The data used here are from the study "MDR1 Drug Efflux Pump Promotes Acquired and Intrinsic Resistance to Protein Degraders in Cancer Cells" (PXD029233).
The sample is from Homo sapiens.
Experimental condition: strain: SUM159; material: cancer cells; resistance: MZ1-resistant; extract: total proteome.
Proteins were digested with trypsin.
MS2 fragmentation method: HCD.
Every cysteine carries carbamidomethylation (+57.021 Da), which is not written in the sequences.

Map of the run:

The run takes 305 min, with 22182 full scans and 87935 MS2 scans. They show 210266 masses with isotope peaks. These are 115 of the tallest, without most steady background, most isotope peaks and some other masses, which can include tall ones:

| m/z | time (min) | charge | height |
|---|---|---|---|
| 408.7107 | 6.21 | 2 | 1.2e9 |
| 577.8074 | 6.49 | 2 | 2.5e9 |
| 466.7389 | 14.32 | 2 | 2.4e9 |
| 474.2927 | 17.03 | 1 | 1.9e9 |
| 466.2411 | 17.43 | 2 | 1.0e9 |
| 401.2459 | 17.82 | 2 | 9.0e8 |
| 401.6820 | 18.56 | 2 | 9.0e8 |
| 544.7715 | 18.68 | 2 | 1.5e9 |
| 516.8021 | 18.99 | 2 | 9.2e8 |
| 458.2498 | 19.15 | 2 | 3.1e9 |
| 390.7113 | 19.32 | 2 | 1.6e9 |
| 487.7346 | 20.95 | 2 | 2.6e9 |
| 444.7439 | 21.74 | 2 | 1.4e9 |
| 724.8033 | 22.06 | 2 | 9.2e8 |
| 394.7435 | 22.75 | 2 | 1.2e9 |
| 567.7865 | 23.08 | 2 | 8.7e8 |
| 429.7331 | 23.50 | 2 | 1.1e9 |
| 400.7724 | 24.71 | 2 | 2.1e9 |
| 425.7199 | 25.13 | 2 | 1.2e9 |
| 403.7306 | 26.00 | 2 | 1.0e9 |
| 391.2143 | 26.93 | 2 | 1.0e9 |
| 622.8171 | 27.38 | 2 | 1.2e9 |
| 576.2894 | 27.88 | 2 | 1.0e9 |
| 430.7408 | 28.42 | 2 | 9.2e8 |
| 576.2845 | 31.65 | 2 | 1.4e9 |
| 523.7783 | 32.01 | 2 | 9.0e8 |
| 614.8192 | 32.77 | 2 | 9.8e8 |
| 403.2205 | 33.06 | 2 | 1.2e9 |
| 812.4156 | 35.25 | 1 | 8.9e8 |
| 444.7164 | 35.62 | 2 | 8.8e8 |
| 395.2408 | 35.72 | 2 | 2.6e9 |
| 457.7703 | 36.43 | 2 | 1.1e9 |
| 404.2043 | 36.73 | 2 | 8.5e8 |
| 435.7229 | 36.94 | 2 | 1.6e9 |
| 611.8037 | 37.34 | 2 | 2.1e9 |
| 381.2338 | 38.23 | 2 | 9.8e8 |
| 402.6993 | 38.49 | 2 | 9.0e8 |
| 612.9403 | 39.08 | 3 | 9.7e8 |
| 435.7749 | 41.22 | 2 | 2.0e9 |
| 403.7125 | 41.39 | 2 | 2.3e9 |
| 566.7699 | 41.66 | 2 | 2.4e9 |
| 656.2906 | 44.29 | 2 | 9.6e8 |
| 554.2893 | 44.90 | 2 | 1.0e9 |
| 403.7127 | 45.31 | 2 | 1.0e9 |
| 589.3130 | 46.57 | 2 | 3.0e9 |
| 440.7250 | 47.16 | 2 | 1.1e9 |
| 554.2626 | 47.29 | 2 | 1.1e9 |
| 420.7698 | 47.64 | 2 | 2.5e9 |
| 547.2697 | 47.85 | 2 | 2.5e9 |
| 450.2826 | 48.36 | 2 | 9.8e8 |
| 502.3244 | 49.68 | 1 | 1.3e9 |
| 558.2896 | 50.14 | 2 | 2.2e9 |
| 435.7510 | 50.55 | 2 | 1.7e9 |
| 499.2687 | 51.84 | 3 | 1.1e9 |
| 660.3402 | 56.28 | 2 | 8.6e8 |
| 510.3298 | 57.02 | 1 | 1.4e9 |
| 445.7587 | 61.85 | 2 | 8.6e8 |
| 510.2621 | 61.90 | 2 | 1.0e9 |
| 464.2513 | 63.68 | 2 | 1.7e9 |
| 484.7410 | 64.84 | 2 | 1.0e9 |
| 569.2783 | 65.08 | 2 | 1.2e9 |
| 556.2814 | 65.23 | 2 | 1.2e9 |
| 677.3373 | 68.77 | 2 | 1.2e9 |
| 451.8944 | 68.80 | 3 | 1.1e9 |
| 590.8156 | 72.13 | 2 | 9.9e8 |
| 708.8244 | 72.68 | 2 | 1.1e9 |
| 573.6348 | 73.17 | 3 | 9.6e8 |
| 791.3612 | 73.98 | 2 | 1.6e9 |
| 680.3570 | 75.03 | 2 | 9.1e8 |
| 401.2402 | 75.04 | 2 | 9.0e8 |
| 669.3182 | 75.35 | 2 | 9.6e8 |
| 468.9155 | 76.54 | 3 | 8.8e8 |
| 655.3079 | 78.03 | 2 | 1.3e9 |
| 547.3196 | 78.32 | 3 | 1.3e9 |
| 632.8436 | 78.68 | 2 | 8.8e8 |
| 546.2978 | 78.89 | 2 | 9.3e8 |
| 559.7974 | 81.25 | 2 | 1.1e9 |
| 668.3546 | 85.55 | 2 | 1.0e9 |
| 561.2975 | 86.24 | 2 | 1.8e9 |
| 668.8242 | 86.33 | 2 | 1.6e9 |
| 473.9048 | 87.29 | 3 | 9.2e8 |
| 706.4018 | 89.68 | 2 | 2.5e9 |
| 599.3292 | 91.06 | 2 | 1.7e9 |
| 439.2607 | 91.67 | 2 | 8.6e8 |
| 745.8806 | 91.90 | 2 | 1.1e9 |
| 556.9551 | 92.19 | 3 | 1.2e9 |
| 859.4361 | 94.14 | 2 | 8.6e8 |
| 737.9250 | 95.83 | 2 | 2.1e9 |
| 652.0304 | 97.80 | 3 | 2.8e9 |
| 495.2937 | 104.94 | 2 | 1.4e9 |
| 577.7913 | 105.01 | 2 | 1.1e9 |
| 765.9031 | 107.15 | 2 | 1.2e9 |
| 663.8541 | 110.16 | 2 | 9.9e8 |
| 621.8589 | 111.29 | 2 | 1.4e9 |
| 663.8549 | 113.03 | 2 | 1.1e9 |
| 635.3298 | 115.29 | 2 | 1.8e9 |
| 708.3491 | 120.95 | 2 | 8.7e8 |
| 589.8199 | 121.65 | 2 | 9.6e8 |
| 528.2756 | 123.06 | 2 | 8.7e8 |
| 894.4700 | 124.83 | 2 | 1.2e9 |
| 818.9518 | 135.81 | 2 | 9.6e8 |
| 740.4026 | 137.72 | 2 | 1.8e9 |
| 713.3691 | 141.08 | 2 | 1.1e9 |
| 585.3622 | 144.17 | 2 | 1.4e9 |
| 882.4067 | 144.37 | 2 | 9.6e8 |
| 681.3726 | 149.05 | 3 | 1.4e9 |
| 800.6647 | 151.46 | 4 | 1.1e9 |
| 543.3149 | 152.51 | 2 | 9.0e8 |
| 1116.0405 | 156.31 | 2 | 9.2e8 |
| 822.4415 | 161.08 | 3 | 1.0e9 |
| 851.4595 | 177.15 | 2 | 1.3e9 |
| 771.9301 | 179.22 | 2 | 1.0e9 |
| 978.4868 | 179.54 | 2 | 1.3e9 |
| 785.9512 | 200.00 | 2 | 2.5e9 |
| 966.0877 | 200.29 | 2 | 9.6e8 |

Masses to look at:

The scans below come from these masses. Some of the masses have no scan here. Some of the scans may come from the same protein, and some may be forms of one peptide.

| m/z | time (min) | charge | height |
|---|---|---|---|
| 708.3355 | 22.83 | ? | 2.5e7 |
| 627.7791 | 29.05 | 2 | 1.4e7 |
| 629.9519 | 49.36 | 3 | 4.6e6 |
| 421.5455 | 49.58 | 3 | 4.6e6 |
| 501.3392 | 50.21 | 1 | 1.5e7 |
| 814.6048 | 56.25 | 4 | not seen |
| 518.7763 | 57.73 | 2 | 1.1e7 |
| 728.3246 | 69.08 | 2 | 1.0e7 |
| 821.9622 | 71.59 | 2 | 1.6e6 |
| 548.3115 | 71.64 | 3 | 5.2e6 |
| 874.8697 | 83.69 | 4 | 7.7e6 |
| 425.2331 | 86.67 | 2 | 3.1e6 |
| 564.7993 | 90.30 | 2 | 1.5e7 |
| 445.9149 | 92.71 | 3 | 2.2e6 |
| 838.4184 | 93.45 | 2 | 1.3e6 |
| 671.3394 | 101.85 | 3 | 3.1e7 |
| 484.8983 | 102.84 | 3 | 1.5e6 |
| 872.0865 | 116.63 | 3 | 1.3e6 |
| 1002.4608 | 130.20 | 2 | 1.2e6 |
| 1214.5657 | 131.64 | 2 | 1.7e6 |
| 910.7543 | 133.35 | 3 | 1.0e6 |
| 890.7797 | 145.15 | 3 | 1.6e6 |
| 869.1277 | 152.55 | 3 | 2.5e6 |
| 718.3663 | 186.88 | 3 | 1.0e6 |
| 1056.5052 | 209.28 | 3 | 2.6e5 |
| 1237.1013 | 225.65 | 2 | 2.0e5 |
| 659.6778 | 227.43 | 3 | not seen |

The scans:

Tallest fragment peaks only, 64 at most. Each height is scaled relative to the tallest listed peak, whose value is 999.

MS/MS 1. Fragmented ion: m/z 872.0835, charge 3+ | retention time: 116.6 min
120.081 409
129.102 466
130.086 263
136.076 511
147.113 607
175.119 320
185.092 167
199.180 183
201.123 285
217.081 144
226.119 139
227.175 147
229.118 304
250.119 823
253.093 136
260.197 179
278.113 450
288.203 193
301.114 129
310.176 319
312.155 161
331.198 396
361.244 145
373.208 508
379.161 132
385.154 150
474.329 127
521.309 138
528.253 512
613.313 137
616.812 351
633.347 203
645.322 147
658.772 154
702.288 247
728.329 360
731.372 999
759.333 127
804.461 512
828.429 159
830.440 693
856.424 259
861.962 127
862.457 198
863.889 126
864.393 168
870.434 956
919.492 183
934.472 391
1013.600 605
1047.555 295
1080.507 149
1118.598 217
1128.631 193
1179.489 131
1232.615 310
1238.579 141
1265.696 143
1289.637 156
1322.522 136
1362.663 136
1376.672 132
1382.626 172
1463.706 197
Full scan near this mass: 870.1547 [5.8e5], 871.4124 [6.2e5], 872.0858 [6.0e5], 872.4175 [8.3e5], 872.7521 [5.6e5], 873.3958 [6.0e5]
Suggested sequence: [Carbamyl]-AGEARPGPTAESASGPSEDPSVNFLK (30%)
Interpreted peaks:
* 147.113 = y1
* 260.197 = y2
* 521.309 = y4
* 804.461 = y7
* 919.492 = y8
* 1232.615 = y11
* 616.812 = y11^2+
* 1289.637 = y12
* 645.322 = y12^2+
* 1376.672 = y13
* 301.114 = b3
* 528.253 = b5
* 1080.507 = b11
* 1238.579 = b13
* 1382.626 = b15
* 129.102 = y1-18
* 130.086 = y1-17
* 120.081 = imm. F

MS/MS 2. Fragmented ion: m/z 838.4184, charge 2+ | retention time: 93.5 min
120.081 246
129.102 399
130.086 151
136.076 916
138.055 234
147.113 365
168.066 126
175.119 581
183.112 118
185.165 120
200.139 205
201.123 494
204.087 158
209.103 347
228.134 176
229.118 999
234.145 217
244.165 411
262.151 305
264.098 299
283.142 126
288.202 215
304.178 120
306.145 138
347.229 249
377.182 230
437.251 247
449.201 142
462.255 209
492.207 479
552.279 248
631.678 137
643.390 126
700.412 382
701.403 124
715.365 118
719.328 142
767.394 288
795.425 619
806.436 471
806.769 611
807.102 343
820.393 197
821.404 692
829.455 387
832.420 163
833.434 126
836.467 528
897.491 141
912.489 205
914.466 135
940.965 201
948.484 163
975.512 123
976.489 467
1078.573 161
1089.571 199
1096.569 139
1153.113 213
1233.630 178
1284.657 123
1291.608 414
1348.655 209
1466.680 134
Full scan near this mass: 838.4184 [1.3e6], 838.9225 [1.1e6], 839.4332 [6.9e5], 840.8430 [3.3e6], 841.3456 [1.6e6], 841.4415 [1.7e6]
Suggested sequence: VEVDGSIM[Oxidation]EGGGQILR (99%)
Interpreted peaks:
* 175.119 = y1
* 288.202 = y2
* 643.390 = y6
* 700.412 = y7
* 829.455 = y8
* 976.489 = y9
* 1089.571 = y10
* 1233.630 = y12
* 1348.655 = y13
* 229.118 = b2
* 912.489 = y9-64
* 1284.657 = y13-64
* 715.365 = y14-18^2+
* 201.123 = a2

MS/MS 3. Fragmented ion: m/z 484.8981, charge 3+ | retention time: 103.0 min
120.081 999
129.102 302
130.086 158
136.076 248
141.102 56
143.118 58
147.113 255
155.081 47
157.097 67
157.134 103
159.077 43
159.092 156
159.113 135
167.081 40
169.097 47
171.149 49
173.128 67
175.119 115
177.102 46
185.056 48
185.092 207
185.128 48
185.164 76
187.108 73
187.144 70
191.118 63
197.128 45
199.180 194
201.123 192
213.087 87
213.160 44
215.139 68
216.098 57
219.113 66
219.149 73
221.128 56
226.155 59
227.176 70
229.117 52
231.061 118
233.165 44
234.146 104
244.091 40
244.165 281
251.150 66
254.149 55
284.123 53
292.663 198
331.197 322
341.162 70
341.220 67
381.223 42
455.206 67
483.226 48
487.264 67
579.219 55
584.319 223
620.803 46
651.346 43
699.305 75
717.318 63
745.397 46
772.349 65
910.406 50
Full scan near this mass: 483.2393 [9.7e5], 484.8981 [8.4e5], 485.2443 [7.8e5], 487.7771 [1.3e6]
Suggested sequence: DPAFLHYYDPSK (99%)
Interpreted peaks:
* 147.113 = y1
* 234.146 = y2
* 331.197 = y3
* 772.349 = y6
* 455.206 = y7^2+
* 620.803 = y10^2+
* 213.087 = b2
* 284.123 = b3
* 129.102 = y1-18
* 130.086 = y1-17
* 157.097 = y3-18^2+
* 185.092 = a2
* 579.219 = internal HYYD
* 120.081 = imm. F
* 136.076 = imm. Y

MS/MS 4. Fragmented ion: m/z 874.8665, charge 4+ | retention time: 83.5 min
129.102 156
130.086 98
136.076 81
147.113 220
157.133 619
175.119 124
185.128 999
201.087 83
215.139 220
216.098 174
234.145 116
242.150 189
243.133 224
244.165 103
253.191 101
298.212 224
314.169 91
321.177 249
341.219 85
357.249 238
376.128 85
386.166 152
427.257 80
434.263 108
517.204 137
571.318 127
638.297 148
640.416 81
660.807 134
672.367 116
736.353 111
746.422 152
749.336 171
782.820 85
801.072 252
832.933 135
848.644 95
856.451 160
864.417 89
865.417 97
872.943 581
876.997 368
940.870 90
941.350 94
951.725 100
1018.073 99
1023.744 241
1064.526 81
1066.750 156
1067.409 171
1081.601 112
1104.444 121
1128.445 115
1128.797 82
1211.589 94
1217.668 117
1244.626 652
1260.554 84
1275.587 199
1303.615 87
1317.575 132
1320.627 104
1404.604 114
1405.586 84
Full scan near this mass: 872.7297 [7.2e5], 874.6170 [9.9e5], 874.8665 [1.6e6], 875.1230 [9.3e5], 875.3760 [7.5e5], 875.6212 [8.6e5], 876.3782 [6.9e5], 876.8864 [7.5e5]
Suggested sequence: IALESEGRPEEQM[Oxidation]ESDNCSGGDDDWTHLSSK via the M+1 peak (40%); IALESEGRPEEQM[Oxidation]ESDN[Deamidated]CSGGDDDWTHLSSK (30%); IALESEGRPEEQ[Deamidated]M[Oxidation]ESDNCSGGDDDWTHLSSK (15%)
Interpreted peaks, taking the likeliest candidate:
* 147.113 = y1
* 234.145 = y2
* 321.177 = y3
* 434.263 = y4
* 571.318 = y5
* 672.367 = y6
* 1260.554 = y11
* 1317.575 = y12
* 1404.604 = y13
* 782.820 = y14^2+
* 940.870 = y17^2+
* 951.725 = y25^3+
* 1023.744 = y27^3+
* 1066.750 = y28^3+
* 1104.444 = y29^3+
* 185.128 = b2
* 298.212 = b3
* 427.257 = b4
* 856.451 = b8
* 1211.589 = b11
* 129.102 = y1-18
* 130.086 = y1-17
* 1064.526 = b10-18
* 157.133 = a2
* 215.139 = internal LE-28
* 243.133 = internal LE
* 314.169 = internal ALE

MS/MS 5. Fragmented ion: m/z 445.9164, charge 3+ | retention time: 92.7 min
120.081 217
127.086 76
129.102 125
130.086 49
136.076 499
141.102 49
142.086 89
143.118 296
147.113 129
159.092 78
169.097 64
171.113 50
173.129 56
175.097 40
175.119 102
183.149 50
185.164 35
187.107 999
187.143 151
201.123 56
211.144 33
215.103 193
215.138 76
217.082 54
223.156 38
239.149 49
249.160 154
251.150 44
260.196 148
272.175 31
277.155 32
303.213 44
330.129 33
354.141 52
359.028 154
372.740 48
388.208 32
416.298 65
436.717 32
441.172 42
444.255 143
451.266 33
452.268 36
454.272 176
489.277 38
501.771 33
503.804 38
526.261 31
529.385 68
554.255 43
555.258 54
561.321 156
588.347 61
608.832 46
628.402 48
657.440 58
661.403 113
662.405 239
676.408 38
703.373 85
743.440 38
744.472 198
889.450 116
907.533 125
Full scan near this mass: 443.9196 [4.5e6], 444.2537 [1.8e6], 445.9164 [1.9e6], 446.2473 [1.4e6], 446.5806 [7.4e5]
Suggested sequence: DVDVYSQILRK (99%)
Interpreted peaks:
* 147.113 = y1
* 303.213 = y2
* 416.298 = y3
* 529.385 = y4
* 657.440 = y5
* 744.472 = y6
* 372.740 = y6^2+
* 907.533 = y7
* 454.272 = y7^2+
* 503.804 = y8^2+
* 561.321 = y9^2+
* 215.103 = b2
* 330.129 = b3
* 129.102 = y1-18
* 130.086 = y1-17
* 187.107 = a2
* 136.076 = imm. Y
Likely co-fragmented peptide: GIYLWDVEGRK/3 at m/z 445.91, with b2 171.113, y4 489.277, y5 588.347, y6 703.373, y7 889.450

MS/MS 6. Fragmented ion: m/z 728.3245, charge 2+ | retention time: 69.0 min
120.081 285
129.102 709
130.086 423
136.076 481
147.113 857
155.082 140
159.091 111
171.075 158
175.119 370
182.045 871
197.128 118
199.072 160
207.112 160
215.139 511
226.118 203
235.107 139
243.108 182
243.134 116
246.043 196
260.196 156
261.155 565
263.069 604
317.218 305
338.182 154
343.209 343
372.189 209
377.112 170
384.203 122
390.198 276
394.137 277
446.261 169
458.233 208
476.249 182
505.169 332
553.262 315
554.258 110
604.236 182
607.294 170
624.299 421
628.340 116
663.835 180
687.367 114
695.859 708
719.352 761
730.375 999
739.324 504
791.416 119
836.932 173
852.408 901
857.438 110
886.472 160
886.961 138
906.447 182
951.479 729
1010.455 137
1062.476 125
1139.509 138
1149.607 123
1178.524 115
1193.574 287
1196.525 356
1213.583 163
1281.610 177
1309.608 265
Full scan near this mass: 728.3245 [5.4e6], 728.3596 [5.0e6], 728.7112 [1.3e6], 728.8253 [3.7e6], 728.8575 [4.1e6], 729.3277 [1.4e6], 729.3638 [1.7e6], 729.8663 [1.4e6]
Suggested sequence: DM[Oxidation]NQVLDAYENK (99%)
Interpreted peaks:
* 147.113 = y1
* 261.155 = y2
* 390.198 = y3
* 553.262 = y4
* 624.299 = y5
* 739.324 = y6
* 852.408 = y7
* 951.479 = y8
* 1193.574 = y10
* 263.069 = b2
* 377.112 = b3
* 505.169 = b4
* 604.236 = b5
* 129.102 = y1-18
* 130.086 = y1-17
* 372.189 = y3-18
* 199.072 = b2-64
* 136.076 = imm. Y

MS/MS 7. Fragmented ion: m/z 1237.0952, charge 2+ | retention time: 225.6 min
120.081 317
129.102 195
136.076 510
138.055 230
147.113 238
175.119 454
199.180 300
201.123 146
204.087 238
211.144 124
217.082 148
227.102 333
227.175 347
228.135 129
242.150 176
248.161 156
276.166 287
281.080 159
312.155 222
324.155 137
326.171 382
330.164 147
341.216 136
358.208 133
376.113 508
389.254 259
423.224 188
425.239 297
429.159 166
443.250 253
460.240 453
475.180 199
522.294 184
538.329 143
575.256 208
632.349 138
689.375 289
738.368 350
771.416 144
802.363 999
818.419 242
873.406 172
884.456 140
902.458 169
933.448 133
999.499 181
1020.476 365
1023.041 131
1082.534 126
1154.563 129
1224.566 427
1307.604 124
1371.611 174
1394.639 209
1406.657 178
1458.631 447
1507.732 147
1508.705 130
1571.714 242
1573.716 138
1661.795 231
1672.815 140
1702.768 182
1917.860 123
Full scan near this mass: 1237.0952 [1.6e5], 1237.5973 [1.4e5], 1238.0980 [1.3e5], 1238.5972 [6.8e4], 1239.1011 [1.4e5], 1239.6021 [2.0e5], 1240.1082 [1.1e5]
Suggested sequence: LIESLSQMLSM[Oxidation]GFSDEGGWLTR (99%)
Interpreted peaks:
* 175.119 = y1
* 276.166 = y2
* 389.254 = y3
* 632.349 = y5
* 689.375 = y6
* 818.419 = y7
* 933.448 = y8
* 1020.476 = y9
* 1224.566 = y11
* 1371.611 = y12
* 1458.631 = y13
* 1571.714 = y14
* 1702.768 = y15
* 1917.860 = y17
* 227.175 = b2
* 443.250 = b4
* 771.416 = b7
* 902.458 = b8
* 1307.604 = y12-64
* 1394.639 = y13-64
* 425.239 = b4-18
* 538.329 = b5-18
* 884.456 = b8-18
* 199.180 = a2
* 312.155 = internal IES-18
* 330.164 = internal IES
* 120.081 = imm. F

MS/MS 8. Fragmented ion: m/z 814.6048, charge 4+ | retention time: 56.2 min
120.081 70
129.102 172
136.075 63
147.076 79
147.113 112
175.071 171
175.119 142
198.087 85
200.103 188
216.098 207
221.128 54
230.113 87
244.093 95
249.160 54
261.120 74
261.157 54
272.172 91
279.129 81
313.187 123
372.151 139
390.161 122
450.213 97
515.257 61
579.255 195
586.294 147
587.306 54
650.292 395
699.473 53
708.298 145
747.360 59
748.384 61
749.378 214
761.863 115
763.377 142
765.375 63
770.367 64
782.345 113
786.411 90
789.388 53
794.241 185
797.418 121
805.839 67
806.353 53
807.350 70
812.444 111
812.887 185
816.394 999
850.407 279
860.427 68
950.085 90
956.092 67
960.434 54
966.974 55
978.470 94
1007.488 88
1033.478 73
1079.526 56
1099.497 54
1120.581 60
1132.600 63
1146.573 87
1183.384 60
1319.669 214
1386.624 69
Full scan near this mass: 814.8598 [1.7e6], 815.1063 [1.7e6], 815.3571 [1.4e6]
Suggested sequence: SSSQPSSCCSDPSKPGGNVEGATQSLAEQM[Oxidation]R (90%)
Interpreted peaks:
* 175.119 = y1
* 450.213 = y3
* 579.255 = y4
* 650.292 = y5
* 763.377 = y6
* 850.407 = y7
* 978.470 = y8
* 956.092 = y27^3+
* 175.071 = b2
* 390.161 = b4
* 515.257 = y4-64
* 586.294 = y5-64
* 786.411 = y7-64
* 244.093 = b3-18
* 372.151 = b4-18
* 147.076 = a2
* 230.113 = internal GAT
* 313.187 = internal PSK

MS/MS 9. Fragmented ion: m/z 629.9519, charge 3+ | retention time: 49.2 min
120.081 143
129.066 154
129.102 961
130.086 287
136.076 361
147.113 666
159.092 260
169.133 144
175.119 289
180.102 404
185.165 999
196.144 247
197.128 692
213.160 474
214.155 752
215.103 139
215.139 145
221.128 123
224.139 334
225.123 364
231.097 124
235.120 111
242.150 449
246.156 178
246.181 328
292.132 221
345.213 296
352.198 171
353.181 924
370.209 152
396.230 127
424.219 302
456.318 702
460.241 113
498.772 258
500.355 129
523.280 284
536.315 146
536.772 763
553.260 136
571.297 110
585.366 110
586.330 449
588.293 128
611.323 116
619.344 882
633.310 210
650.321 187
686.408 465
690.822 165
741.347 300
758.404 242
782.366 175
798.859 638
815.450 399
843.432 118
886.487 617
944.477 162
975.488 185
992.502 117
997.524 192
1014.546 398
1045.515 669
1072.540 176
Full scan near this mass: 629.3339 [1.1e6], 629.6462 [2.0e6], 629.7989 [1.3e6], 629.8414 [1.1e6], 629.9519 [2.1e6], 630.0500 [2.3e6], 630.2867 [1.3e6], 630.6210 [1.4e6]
Suggested sequence: M[Dioxidation]KDTDSEEEIREAFR (35%)
Interpreted peaks:
* 175.119 = y1
* 396.230 = y6^2+
* 633.310 = y10^2+
* 690.822 = y11^2+
* 741.347 = y12^2+
* 798.859 = y13^2+
* 292.132 = b2
* 120.081 = imm. F

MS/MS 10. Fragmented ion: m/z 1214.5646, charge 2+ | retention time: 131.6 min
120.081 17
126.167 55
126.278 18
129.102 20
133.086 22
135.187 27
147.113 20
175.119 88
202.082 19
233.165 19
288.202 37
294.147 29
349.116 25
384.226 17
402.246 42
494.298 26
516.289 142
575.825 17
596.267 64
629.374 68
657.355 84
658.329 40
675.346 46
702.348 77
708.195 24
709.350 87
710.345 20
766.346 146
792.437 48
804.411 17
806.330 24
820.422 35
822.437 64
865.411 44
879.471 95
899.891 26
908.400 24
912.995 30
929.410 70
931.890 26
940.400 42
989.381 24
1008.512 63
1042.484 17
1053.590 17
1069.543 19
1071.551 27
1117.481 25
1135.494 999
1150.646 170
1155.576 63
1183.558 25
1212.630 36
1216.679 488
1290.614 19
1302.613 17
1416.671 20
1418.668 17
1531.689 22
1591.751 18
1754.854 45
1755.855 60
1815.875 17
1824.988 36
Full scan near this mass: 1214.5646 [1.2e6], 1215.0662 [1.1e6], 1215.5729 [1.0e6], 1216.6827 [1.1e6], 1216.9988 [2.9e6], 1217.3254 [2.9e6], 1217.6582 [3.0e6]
Suggested sequence: FISGSM[Oxidation]AGATAQTFIYPM[Dioxidation]EVMK (20%); FISGSM[Oxidation]AGATAQTFIYPMEVM[Dioxidation]K (10%)
Same sequence; the site is what is uncertain.
Interpreted peaks, taking the likeliest candidate:
* 147.113 = y1
* 766.346 = y6
* 929.410 = y7
* 1290.614 = y10
* 1418.668 = y11
* 129.102 = y1-18
* 233.165 = a2
* 120.081 = imm. F

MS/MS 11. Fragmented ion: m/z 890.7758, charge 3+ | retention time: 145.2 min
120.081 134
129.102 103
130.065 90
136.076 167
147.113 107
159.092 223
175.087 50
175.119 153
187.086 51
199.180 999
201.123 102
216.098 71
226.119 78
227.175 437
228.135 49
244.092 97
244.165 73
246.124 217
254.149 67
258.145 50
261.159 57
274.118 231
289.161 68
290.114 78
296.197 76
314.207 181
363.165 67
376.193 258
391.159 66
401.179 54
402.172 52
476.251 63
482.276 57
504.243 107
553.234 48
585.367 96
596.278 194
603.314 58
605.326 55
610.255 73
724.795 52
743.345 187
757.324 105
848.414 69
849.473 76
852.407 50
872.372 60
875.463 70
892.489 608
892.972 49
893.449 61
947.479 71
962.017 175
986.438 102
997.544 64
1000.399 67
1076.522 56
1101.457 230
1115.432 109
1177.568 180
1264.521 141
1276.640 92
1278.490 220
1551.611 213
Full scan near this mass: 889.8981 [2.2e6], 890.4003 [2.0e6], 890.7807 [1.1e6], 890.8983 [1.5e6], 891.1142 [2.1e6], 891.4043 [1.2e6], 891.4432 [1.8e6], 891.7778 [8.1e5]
Suggested sequence: GGTNAEM[Oxidation]APQIDYTVM[Oxidation]VFKPIVEK (90%)
Interpreted peaks:
* 147.113 = y1
* 585.367 = y5
* 849.473 = y14^2+
* 962.017 = y16^2+
* 997.544 = y17^2+
* 216.098 = b3
* 401.179 = b5
* 129.102 = y1-18
* 258.145 = y2-18
* 120.081 = imm. F
* 136.076 = imm. Y

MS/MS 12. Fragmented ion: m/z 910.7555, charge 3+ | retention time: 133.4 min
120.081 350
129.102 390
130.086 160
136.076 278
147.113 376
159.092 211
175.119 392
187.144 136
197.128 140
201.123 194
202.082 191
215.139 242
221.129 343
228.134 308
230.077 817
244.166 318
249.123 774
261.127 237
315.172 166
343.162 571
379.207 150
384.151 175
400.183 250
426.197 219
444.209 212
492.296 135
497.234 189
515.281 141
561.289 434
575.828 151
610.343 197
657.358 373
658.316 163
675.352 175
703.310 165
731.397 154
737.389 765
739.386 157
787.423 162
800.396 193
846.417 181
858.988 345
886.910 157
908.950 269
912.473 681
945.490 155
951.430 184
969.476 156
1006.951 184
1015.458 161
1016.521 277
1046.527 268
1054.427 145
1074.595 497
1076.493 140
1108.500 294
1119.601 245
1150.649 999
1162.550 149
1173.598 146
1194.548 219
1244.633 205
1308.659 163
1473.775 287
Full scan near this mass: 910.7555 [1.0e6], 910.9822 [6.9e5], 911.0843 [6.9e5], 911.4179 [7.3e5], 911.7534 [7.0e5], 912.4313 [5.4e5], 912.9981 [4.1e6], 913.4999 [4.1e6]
Suggested sequence: NDITAWQECVNNSM[Oxidation]AQLEHQAVR (90%)
Interpreted peaks:
* 175.119 = y1
* 610.343 = y5
* 739.386 = y6
* 886.910 = y15^2+
* 951.430 = y16^2+
* 1015.458 = y17^2+
* 1108.500 = y18^2+
* 1194.548 = y20^2+
* 230.077 = b2
* 343.162 = b3
* 444.209 = b4
* 1006.951 = y17-17^2+
* 1162.550 = y20-64^2+
* 426.197 = b4-18
* 497.234 = b5-18
* 202.082 = a2
* 159.092 = imm. W

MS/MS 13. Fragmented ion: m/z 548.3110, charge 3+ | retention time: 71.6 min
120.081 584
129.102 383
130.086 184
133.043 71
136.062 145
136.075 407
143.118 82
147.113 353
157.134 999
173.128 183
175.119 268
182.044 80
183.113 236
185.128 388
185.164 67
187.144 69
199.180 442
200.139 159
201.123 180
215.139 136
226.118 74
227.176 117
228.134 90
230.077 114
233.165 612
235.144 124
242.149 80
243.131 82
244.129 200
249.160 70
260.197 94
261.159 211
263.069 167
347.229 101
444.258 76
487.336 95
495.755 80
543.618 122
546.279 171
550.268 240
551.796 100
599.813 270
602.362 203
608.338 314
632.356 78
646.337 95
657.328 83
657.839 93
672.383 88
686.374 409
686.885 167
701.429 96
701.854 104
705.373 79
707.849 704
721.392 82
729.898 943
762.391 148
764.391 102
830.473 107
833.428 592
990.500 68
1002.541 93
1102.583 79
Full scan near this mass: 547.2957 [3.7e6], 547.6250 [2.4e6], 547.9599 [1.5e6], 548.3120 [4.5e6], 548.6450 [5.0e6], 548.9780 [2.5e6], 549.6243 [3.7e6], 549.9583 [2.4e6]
Suggested sequence: ALSGVLEQDRVQSLK (99%)
Interpreted peaks:
* 147.113 = y1
* 260.197 = y2
* 347.229 = y3
* 1102.583 = y9
* 551.796 = y9^2+
* 608.338 = y10^2+
* 729.898 = y13^2+
* 185.128 = b2
* 129.102 = y1-18
* 130.086 = y1-17
* 721.392 = y13-17^2+
* 157.134 = a2
* 226.118 = internal SGV-18
* 244.129 = internal SGV

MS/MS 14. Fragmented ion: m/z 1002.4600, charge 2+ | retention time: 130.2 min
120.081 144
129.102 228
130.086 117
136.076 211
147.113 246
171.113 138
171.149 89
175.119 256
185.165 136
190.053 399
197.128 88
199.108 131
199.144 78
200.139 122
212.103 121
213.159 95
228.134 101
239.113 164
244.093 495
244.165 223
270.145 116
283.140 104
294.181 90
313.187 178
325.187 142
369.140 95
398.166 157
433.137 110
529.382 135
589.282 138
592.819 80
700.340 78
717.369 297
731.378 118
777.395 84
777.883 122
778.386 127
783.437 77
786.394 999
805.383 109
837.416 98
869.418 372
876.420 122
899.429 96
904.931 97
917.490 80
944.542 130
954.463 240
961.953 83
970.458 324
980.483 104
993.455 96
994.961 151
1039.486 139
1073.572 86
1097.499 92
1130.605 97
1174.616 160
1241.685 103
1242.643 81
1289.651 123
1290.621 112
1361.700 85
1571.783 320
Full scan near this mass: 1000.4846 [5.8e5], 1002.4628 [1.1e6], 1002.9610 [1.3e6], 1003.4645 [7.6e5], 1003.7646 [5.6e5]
Suggested sequence: [Acetyl]-M[Oxidation]QDPNADTEWNDILRK (99%)
Interpreted peaks:
* 147.113 = y1
* 529.382 = y4
* 944.542 = y7
* 1073.572 = y8
* 1174.616 = y9
* 1289.651 = y10
* 1571.783 = y13
* 786.394 = y13^2+
* 190.053 = b1
* 433.137 = b3
* 129.102 = y1-18
* 130.086 = y1-17
* 777.395 = y13-18^2+
* 777.883 = y13-17^2+
* 899.429 = y15-17^2+
* 369.140 = b3-64
* 970.458 = prec-64^2+
* 993.455 = prec-18^2+
* 283.140 = internal PNA
* 398.166 = internal DPNA
* 778.386 = y13-17^2+ 13C

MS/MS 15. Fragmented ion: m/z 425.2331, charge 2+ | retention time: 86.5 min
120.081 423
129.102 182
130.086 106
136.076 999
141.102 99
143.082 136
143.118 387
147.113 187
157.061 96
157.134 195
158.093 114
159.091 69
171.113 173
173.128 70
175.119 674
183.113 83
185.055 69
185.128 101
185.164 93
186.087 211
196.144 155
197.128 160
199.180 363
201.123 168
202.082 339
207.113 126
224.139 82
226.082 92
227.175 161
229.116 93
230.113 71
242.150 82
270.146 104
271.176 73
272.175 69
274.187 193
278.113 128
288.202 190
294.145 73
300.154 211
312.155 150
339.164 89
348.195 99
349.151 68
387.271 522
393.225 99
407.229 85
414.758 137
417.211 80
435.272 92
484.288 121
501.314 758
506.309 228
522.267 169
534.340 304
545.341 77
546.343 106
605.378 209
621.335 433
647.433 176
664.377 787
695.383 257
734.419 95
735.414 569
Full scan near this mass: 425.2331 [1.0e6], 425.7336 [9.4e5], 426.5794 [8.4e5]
Suggested sequence: [Carbamyl]-AAYNLVR (90%)
Interpreted peaks:
* 175.119 = y1
* 274.187 = y2
* 387.271 = y3
* 501.314 = y4
* 664.377 = y5
* 735.414 = y6
* 186.087 = b2
* 349.151 = b3
* 484.288 = y4-17
* 158.093 = a2
* 136.076 = imm. Y

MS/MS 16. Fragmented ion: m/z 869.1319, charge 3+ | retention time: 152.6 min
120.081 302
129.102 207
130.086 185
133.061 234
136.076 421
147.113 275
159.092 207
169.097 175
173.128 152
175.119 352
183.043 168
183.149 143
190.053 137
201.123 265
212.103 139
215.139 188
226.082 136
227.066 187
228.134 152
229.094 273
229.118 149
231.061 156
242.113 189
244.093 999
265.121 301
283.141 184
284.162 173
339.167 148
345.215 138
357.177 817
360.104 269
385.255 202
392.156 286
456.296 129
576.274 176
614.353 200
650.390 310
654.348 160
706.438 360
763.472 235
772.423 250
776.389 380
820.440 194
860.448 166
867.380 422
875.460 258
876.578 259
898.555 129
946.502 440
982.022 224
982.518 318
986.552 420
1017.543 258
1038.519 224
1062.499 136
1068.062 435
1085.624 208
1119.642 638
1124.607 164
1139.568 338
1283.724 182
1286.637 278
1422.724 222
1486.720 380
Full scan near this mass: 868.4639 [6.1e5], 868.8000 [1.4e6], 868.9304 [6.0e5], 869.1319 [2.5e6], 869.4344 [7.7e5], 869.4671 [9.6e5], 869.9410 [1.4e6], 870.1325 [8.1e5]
Suggested sequence: QDLLTAAPASEIAEGLNLHTIRDR via the M+1 peak (90%)
Interpreted peaks:
* 175.119 = y1
* 946.502 = y17^2+
* 982.022 = y18^2+
* 1017.543 = y19^2+
* 1068.062 = y20^2+
* 1124.607 = y21^2+
* 244.093 = b2
* 357.177 = b3
* 1119.642 = y9-18
* 226.082 = b2-18
* 227.066 = b2-17
* 339.167 = b3-18
* 982.518 = y18^2+ 13C

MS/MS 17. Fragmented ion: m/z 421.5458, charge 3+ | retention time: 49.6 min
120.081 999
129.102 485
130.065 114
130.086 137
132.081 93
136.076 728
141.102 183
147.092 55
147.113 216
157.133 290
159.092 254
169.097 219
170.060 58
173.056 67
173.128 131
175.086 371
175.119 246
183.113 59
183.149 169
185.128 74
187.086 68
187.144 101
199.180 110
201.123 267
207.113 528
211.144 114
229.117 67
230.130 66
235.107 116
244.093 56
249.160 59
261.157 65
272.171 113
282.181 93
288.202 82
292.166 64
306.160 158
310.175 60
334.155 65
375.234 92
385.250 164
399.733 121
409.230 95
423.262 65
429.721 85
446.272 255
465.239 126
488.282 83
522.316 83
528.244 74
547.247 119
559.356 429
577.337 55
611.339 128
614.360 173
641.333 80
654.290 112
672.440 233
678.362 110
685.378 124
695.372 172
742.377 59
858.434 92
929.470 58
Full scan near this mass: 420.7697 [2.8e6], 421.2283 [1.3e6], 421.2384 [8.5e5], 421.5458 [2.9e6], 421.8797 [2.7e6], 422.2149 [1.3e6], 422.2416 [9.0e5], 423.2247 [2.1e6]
Suggested sequence: FWAYEQYKK (98%)
Interpreted peaks:
* 147.113 = y1
* 695.372 = y5
* 858.434 = y6
* 429.721 = y6^2+
* 929.470 = y7
* 465.239 = y7^2+
* 334.155 = b2
* 129.102 = y1-18
* 130.086 = y1-17
* 306.160 = a2
* 120.081 = imm. F
* 136.076 = imm. Y
* 159.092 = imm. W

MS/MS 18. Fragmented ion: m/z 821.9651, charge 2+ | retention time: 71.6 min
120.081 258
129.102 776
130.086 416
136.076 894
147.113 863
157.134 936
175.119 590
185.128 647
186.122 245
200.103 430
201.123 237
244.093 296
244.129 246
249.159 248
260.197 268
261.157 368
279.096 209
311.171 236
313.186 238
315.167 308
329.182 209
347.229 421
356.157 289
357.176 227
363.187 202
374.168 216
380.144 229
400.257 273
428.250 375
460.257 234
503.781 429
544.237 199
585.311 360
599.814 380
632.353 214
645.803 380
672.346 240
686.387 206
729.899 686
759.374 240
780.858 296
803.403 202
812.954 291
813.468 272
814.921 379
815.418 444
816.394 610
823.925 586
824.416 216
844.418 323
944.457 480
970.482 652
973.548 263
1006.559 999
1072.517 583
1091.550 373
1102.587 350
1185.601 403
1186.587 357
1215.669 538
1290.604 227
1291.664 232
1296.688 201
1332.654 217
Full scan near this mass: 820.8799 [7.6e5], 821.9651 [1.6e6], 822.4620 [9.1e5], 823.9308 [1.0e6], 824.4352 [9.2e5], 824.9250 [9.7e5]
The same neutral mass as scan 13, at another charge and at about the same time. Recurring here: that scan's b2, y1, y2, y3, y9 and y13^2+.
Suggested sequence: ALSGVLEQDRVQSLK (99%)
Interpreted peaks:
* 147.113 = y1
* 260.197 = y2
* 347.229 = y3
* 973.548 = y8
* 1102.587 = y9
* 1215.669 = y10
* 686.387 = y12^2+
* 729.899 = y13^2+
* 185.128 = b2
* 329.182 = b4
* 428.250 = b5
* 1296.688 = b12
* 129.102 = y1-18
* 130.086 = y1-17
* 311.171 = b4-18
* 157.134 = a2
* 400.257 = a5
* 812.954 = prec-18^2+
* 244.129 = internal SGV
* 315.167 = internal VQS

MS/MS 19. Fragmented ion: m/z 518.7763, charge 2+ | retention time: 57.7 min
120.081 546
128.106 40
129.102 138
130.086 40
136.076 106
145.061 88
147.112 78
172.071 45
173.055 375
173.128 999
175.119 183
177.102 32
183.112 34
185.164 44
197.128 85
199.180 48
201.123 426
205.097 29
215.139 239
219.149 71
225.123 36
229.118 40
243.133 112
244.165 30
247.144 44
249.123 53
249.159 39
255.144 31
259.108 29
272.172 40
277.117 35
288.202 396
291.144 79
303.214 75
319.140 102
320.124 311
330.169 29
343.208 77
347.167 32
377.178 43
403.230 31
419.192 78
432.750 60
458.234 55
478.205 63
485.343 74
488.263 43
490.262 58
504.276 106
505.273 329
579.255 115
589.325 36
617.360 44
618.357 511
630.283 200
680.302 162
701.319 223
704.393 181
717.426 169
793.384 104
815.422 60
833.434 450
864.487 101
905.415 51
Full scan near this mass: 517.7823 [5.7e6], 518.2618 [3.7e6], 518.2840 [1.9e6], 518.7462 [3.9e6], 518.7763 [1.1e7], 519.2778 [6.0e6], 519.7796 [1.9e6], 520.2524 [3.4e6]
Suggested sequence: [Carbamyl]-EFVISDRK (90%)
Interpreted peaks:
* 147.112 = y1
* 303.214 = y2
* 505.273 = y4
* 618.357 = y5
* 717.426 = y6
* 864.487 = y7
* 432.750 = y7^2+
* 173.055 = b1
* 320.124 = b2
* 419.192 = b3
* 129.102 = y1-18
* 130.086 = y1-17
* 145.061 = a1
* 120.081 = imm. F

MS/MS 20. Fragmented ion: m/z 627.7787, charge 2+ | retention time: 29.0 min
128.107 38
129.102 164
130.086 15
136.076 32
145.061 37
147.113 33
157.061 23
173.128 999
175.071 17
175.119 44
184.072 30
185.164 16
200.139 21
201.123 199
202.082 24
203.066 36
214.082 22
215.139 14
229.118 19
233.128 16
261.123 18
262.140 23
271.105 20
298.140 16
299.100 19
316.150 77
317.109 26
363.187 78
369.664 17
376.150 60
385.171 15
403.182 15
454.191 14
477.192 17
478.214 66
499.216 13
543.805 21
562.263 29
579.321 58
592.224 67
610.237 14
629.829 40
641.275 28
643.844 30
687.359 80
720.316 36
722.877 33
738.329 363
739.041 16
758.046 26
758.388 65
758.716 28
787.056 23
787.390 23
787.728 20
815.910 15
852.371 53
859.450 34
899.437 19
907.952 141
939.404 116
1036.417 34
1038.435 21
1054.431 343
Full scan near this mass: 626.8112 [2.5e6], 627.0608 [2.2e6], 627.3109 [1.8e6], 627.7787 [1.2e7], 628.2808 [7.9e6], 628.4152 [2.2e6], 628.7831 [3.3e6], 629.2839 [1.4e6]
Suggested sequence: SIDSNPYDTDK (99%)
Interpreted peaks:
* 147.113 = y1
* 262.140 = y2
* 363.187 = y3
* 478.214 = y4
* 641.275 = y5
* 738.329 = y6
* 369.664 = y6^2+
* 852.371 = y7
* 939.404 = y8
* 1054.431 = y9
* 201.123 = b2
* 316.150 = b3
* 403.182 = b4
* 129.102 = y1-18
* 130.086 = y1-17
* 720.316 = y6-18
* 1036.417 = y9-18
* 298.140 = b3-18
* 385.171 = b4-18
* 499.216 = b5-18
* 173.128 = a2
* 175.071 = internal DS-28
* 184.072 = internal SN-18
* 202.082 = internal SN
* 203.066 = internal DS
* 229.118 = internal ID
* 233.128 = internal PY-28
* 261.123 = internal PY
* 299.100 = internal DSN-18
* 317.109 = internal DSN
* 376.150 = internal PYD
* 592.224 = internal PYDTD
* 136.076 = imm. Y

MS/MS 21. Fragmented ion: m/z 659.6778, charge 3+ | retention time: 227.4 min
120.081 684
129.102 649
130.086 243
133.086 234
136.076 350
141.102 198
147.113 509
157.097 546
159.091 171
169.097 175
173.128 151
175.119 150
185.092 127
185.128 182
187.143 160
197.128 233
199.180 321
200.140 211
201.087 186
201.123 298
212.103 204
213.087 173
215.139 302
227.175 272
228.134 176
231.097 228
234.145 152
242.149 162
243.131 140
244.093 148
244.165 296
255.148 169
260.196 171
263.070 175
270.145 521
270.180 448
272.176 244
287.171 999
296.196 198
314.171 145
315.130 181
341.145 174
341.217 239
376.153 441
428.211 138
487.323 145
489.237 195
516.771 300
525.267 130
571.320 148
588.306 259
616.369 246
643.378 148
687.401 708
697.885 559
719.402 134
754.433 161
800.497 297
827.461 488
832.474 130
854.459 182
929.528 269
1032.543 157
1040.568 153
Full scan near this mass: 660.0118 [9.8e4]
Suggested sequence: M[Oxidation]DILVTETEELAENILK (99%)
Interpreted peaks:
* 147.113 = y1
* 260.196 = y2
* 187.143 = y3^2+
* 487.323 = y4
* 244.165 = y4^2+
* 616.369 = y5
* 687.401 = y6
* 929.528 = y8
* 263.070 = b2
* 376.153 = b3
* 489.237 = b4
* 588.306 = b5
* 129.102 = y1-18
* 130.086 = y1-17
* 1040.568 = y9-18
* 314.171 = internal ELA
* 315.130 = internal AEN
* 341.217 = internal NIL
* 428.211 = internal LAEN

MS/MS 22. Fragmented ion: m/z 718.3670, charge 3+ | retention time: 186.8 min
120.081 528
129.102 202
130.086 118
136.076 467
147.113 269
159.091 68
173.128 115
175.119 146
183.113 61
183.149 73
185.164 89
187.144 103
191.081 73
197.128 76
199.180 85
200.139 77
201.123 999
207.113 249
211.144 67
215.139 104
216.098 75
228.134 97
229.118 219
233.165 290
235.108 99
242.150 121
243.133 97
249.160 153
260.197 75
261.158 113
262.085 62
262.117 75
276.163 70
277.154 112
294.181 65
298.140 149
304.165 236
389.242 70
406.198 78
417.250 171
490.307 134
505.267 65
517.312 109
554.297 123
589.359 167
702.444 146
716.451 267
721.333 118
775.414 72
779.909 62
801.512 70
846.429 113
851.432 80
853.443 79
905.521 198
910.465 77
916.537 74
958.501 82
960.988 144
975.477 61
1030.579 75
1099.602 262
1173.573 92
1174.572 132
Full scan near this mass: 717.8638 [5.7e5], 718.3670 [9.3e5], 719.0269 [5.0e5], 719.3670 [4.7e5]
Suggested sequence: VTPEEYAGQITLM[Oxidation]DVPVFK (90%)
Interpreted peaks:
* 147.113 = y1
* 294.181 = y2
* 197.128 = y3^2+
* 490.307 = y4
* 851.432 = y7
* 201.123 = b2
* 129.102 = y1-18
* 130.086 = y1-17
* 277.154 = y2-17
* 183.113 = b2-18
* 173.128 = a2
* 120.081 = imm. F
* 136.076 = imm. Y

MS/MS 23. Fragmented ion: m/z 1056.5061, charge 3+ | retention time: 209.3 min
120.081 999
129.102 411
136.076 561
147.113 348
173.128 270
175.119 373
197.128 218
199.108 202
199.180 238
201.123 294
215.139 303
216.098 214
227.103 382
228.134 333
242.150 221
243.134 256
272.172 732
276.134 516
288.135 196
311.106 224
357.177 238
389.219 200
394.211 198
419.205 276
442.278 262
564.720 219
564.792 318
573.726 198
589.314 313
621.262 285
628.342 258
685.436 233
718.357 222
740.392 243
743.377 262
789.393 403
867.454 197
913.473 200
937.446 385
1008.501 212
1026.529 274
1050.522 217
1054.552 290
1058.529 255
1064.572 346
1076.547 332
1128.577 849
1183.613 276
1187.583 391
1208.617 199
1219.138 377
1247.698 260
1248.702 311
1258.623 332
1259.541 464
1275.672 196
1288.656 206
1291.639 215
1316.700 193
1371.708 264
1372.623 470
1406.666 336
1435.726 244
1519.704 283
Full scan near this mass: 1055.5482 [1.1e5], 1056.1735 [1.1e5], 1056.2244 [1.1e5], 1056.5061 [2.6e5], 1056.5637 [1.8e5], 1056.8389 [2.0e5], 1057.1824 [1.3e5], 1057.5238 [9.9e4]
Suggested sequence: QRDSEMGQQSLLFQIDYPEIAEGIM[Oxidation]PR (90%)
Interpreted peaks:
* 175.119 = y1
* 272.172 = y2
* 419.205 = y3
* 589.314 = y5
* 718.357 = y6
* 789.393 = y7
* 1128.577 = y10
* 564.792 = y10^2+
* 1291.639 = y11
* 1406.666 = y12
* 1054.552 = y18^2+
* 1064.572 = y10-64
* 357.177 = internal QID
* 389.219 = internal LFQ
* 120.081 = imm. F
* 136.076 = imm. Y

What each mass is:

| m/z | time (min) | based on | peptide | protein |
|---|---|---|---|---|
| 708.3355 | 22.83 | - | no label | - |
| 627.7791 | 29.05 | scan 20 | SIDSNPYDTDK | NSF |
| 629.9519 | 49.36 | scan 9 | M[Dioxidation]KDTDSEEEIREAFR (only a guess) | CALM1, if the peptide is right |
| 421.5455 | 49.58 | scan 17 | FWAYEQYKK | SLC25A24 |
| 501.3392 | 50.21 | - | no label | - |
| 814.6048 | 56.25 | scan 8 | SSSQPSSCCSDPSKPGGNVEGATQSLAEQM[Oxidation]R | SQSTM1 |
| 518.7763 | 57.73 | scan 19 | [Carbamyl]-EFVISDRK | COTL1 |
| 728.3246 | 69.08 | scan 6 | DM[Oxidation]NQVLDAYENK | WARS1 |
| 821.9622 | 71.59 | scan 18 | ALSGVLEQDRVQSLK | HBS1L |
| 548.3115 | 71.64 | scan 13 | ALSGVLEQDRVQSLK | HBS1L |
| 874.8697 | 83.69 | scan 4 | IALESEGRPEEQM[Oxidation]ESDNCSGGDDDWTHLSSK via the M+1 peak (modification uncertain) | SQSTM1 |
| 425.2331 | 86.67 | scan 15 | [Carbamyl]-AAYNLVR | COTL1 |
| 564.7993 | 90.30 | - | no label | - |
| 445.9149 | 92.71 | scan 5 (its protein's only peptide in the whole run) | DVDVYSQILRK | NUP85 (rests on one peptide) |
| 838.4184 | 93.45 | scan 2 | VEVDGSIM[Oxidation]EGGGQILR | RTCA |
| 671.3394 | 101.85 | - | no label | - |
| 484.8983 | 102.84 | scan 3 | DPAFLHYYDPSK | PLEK2 |
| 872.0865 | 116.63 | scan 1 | [Carbamyl]-AGEARPGPTAESASGPSEDPSVNFLK (only a guess) | SQSTM1, if the peptide is right |
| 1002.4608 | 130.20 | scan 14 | [Acetyl]-M[Oxidation]QDPNADTEWNDILRK | PDCL3 |
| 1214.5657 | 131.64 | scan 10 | FISGSM[Oxidation]AGATAQTFIYPM[Dioxidation]EVMK (only a guess) | SLC25A24, if the peptide is right |
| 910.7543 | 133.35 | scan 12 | NDITAWQECVNNSM[Oxidation]AQLEHQAVR | BCAS2 |
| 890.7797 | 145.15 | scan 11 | GGTNAEM[Oxidation]APQIDYTVM[Oxidation]VFKPIVEK | RTCA |
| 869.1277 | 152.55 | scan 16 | QDLLTAAPASEIAEGLNLHTIRDR via the M+1 peak | ARL3 |
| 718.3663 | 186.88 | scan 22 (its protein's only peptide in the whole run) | VTPEEYAGQITLM[Oxidation]DVPVFK | RALGPS2 (rests on one peptide) |
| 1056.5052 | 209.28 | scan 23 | QRDSEMGQQSLLFQIDYPEIAEGIM[Oxidation]PR | SF3A2 |
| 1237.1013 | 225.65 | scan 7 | LIESLSQMLSM[Oxidation]GFSDEGGWLTR | SQSTM1 |
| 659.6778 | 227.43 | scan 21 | M[Oxidation]DILVTETEELAENILK | HAUS2 |

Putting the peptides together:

- Scans 2 and 11: 2 peptides of RNA 3'-terminal phosphate cyclase (RTCA, O00442). These scans cover residues 6-21 and 123-146 of its 366 residues.
- Scans 4, 7 and 8: 3 peptides of Sequestosome-1 (SQSTM1, Q13501). These scans cover residues 282-312, 314-344 and 394-415 of its 440 residues. Scan 1 may belong here too.
- Scans 15 and 19: 2 peptides of Coactosin-like protein (COTL1, Q14019). These scans cover residues 12-18 and 111-118 of its 142 residues.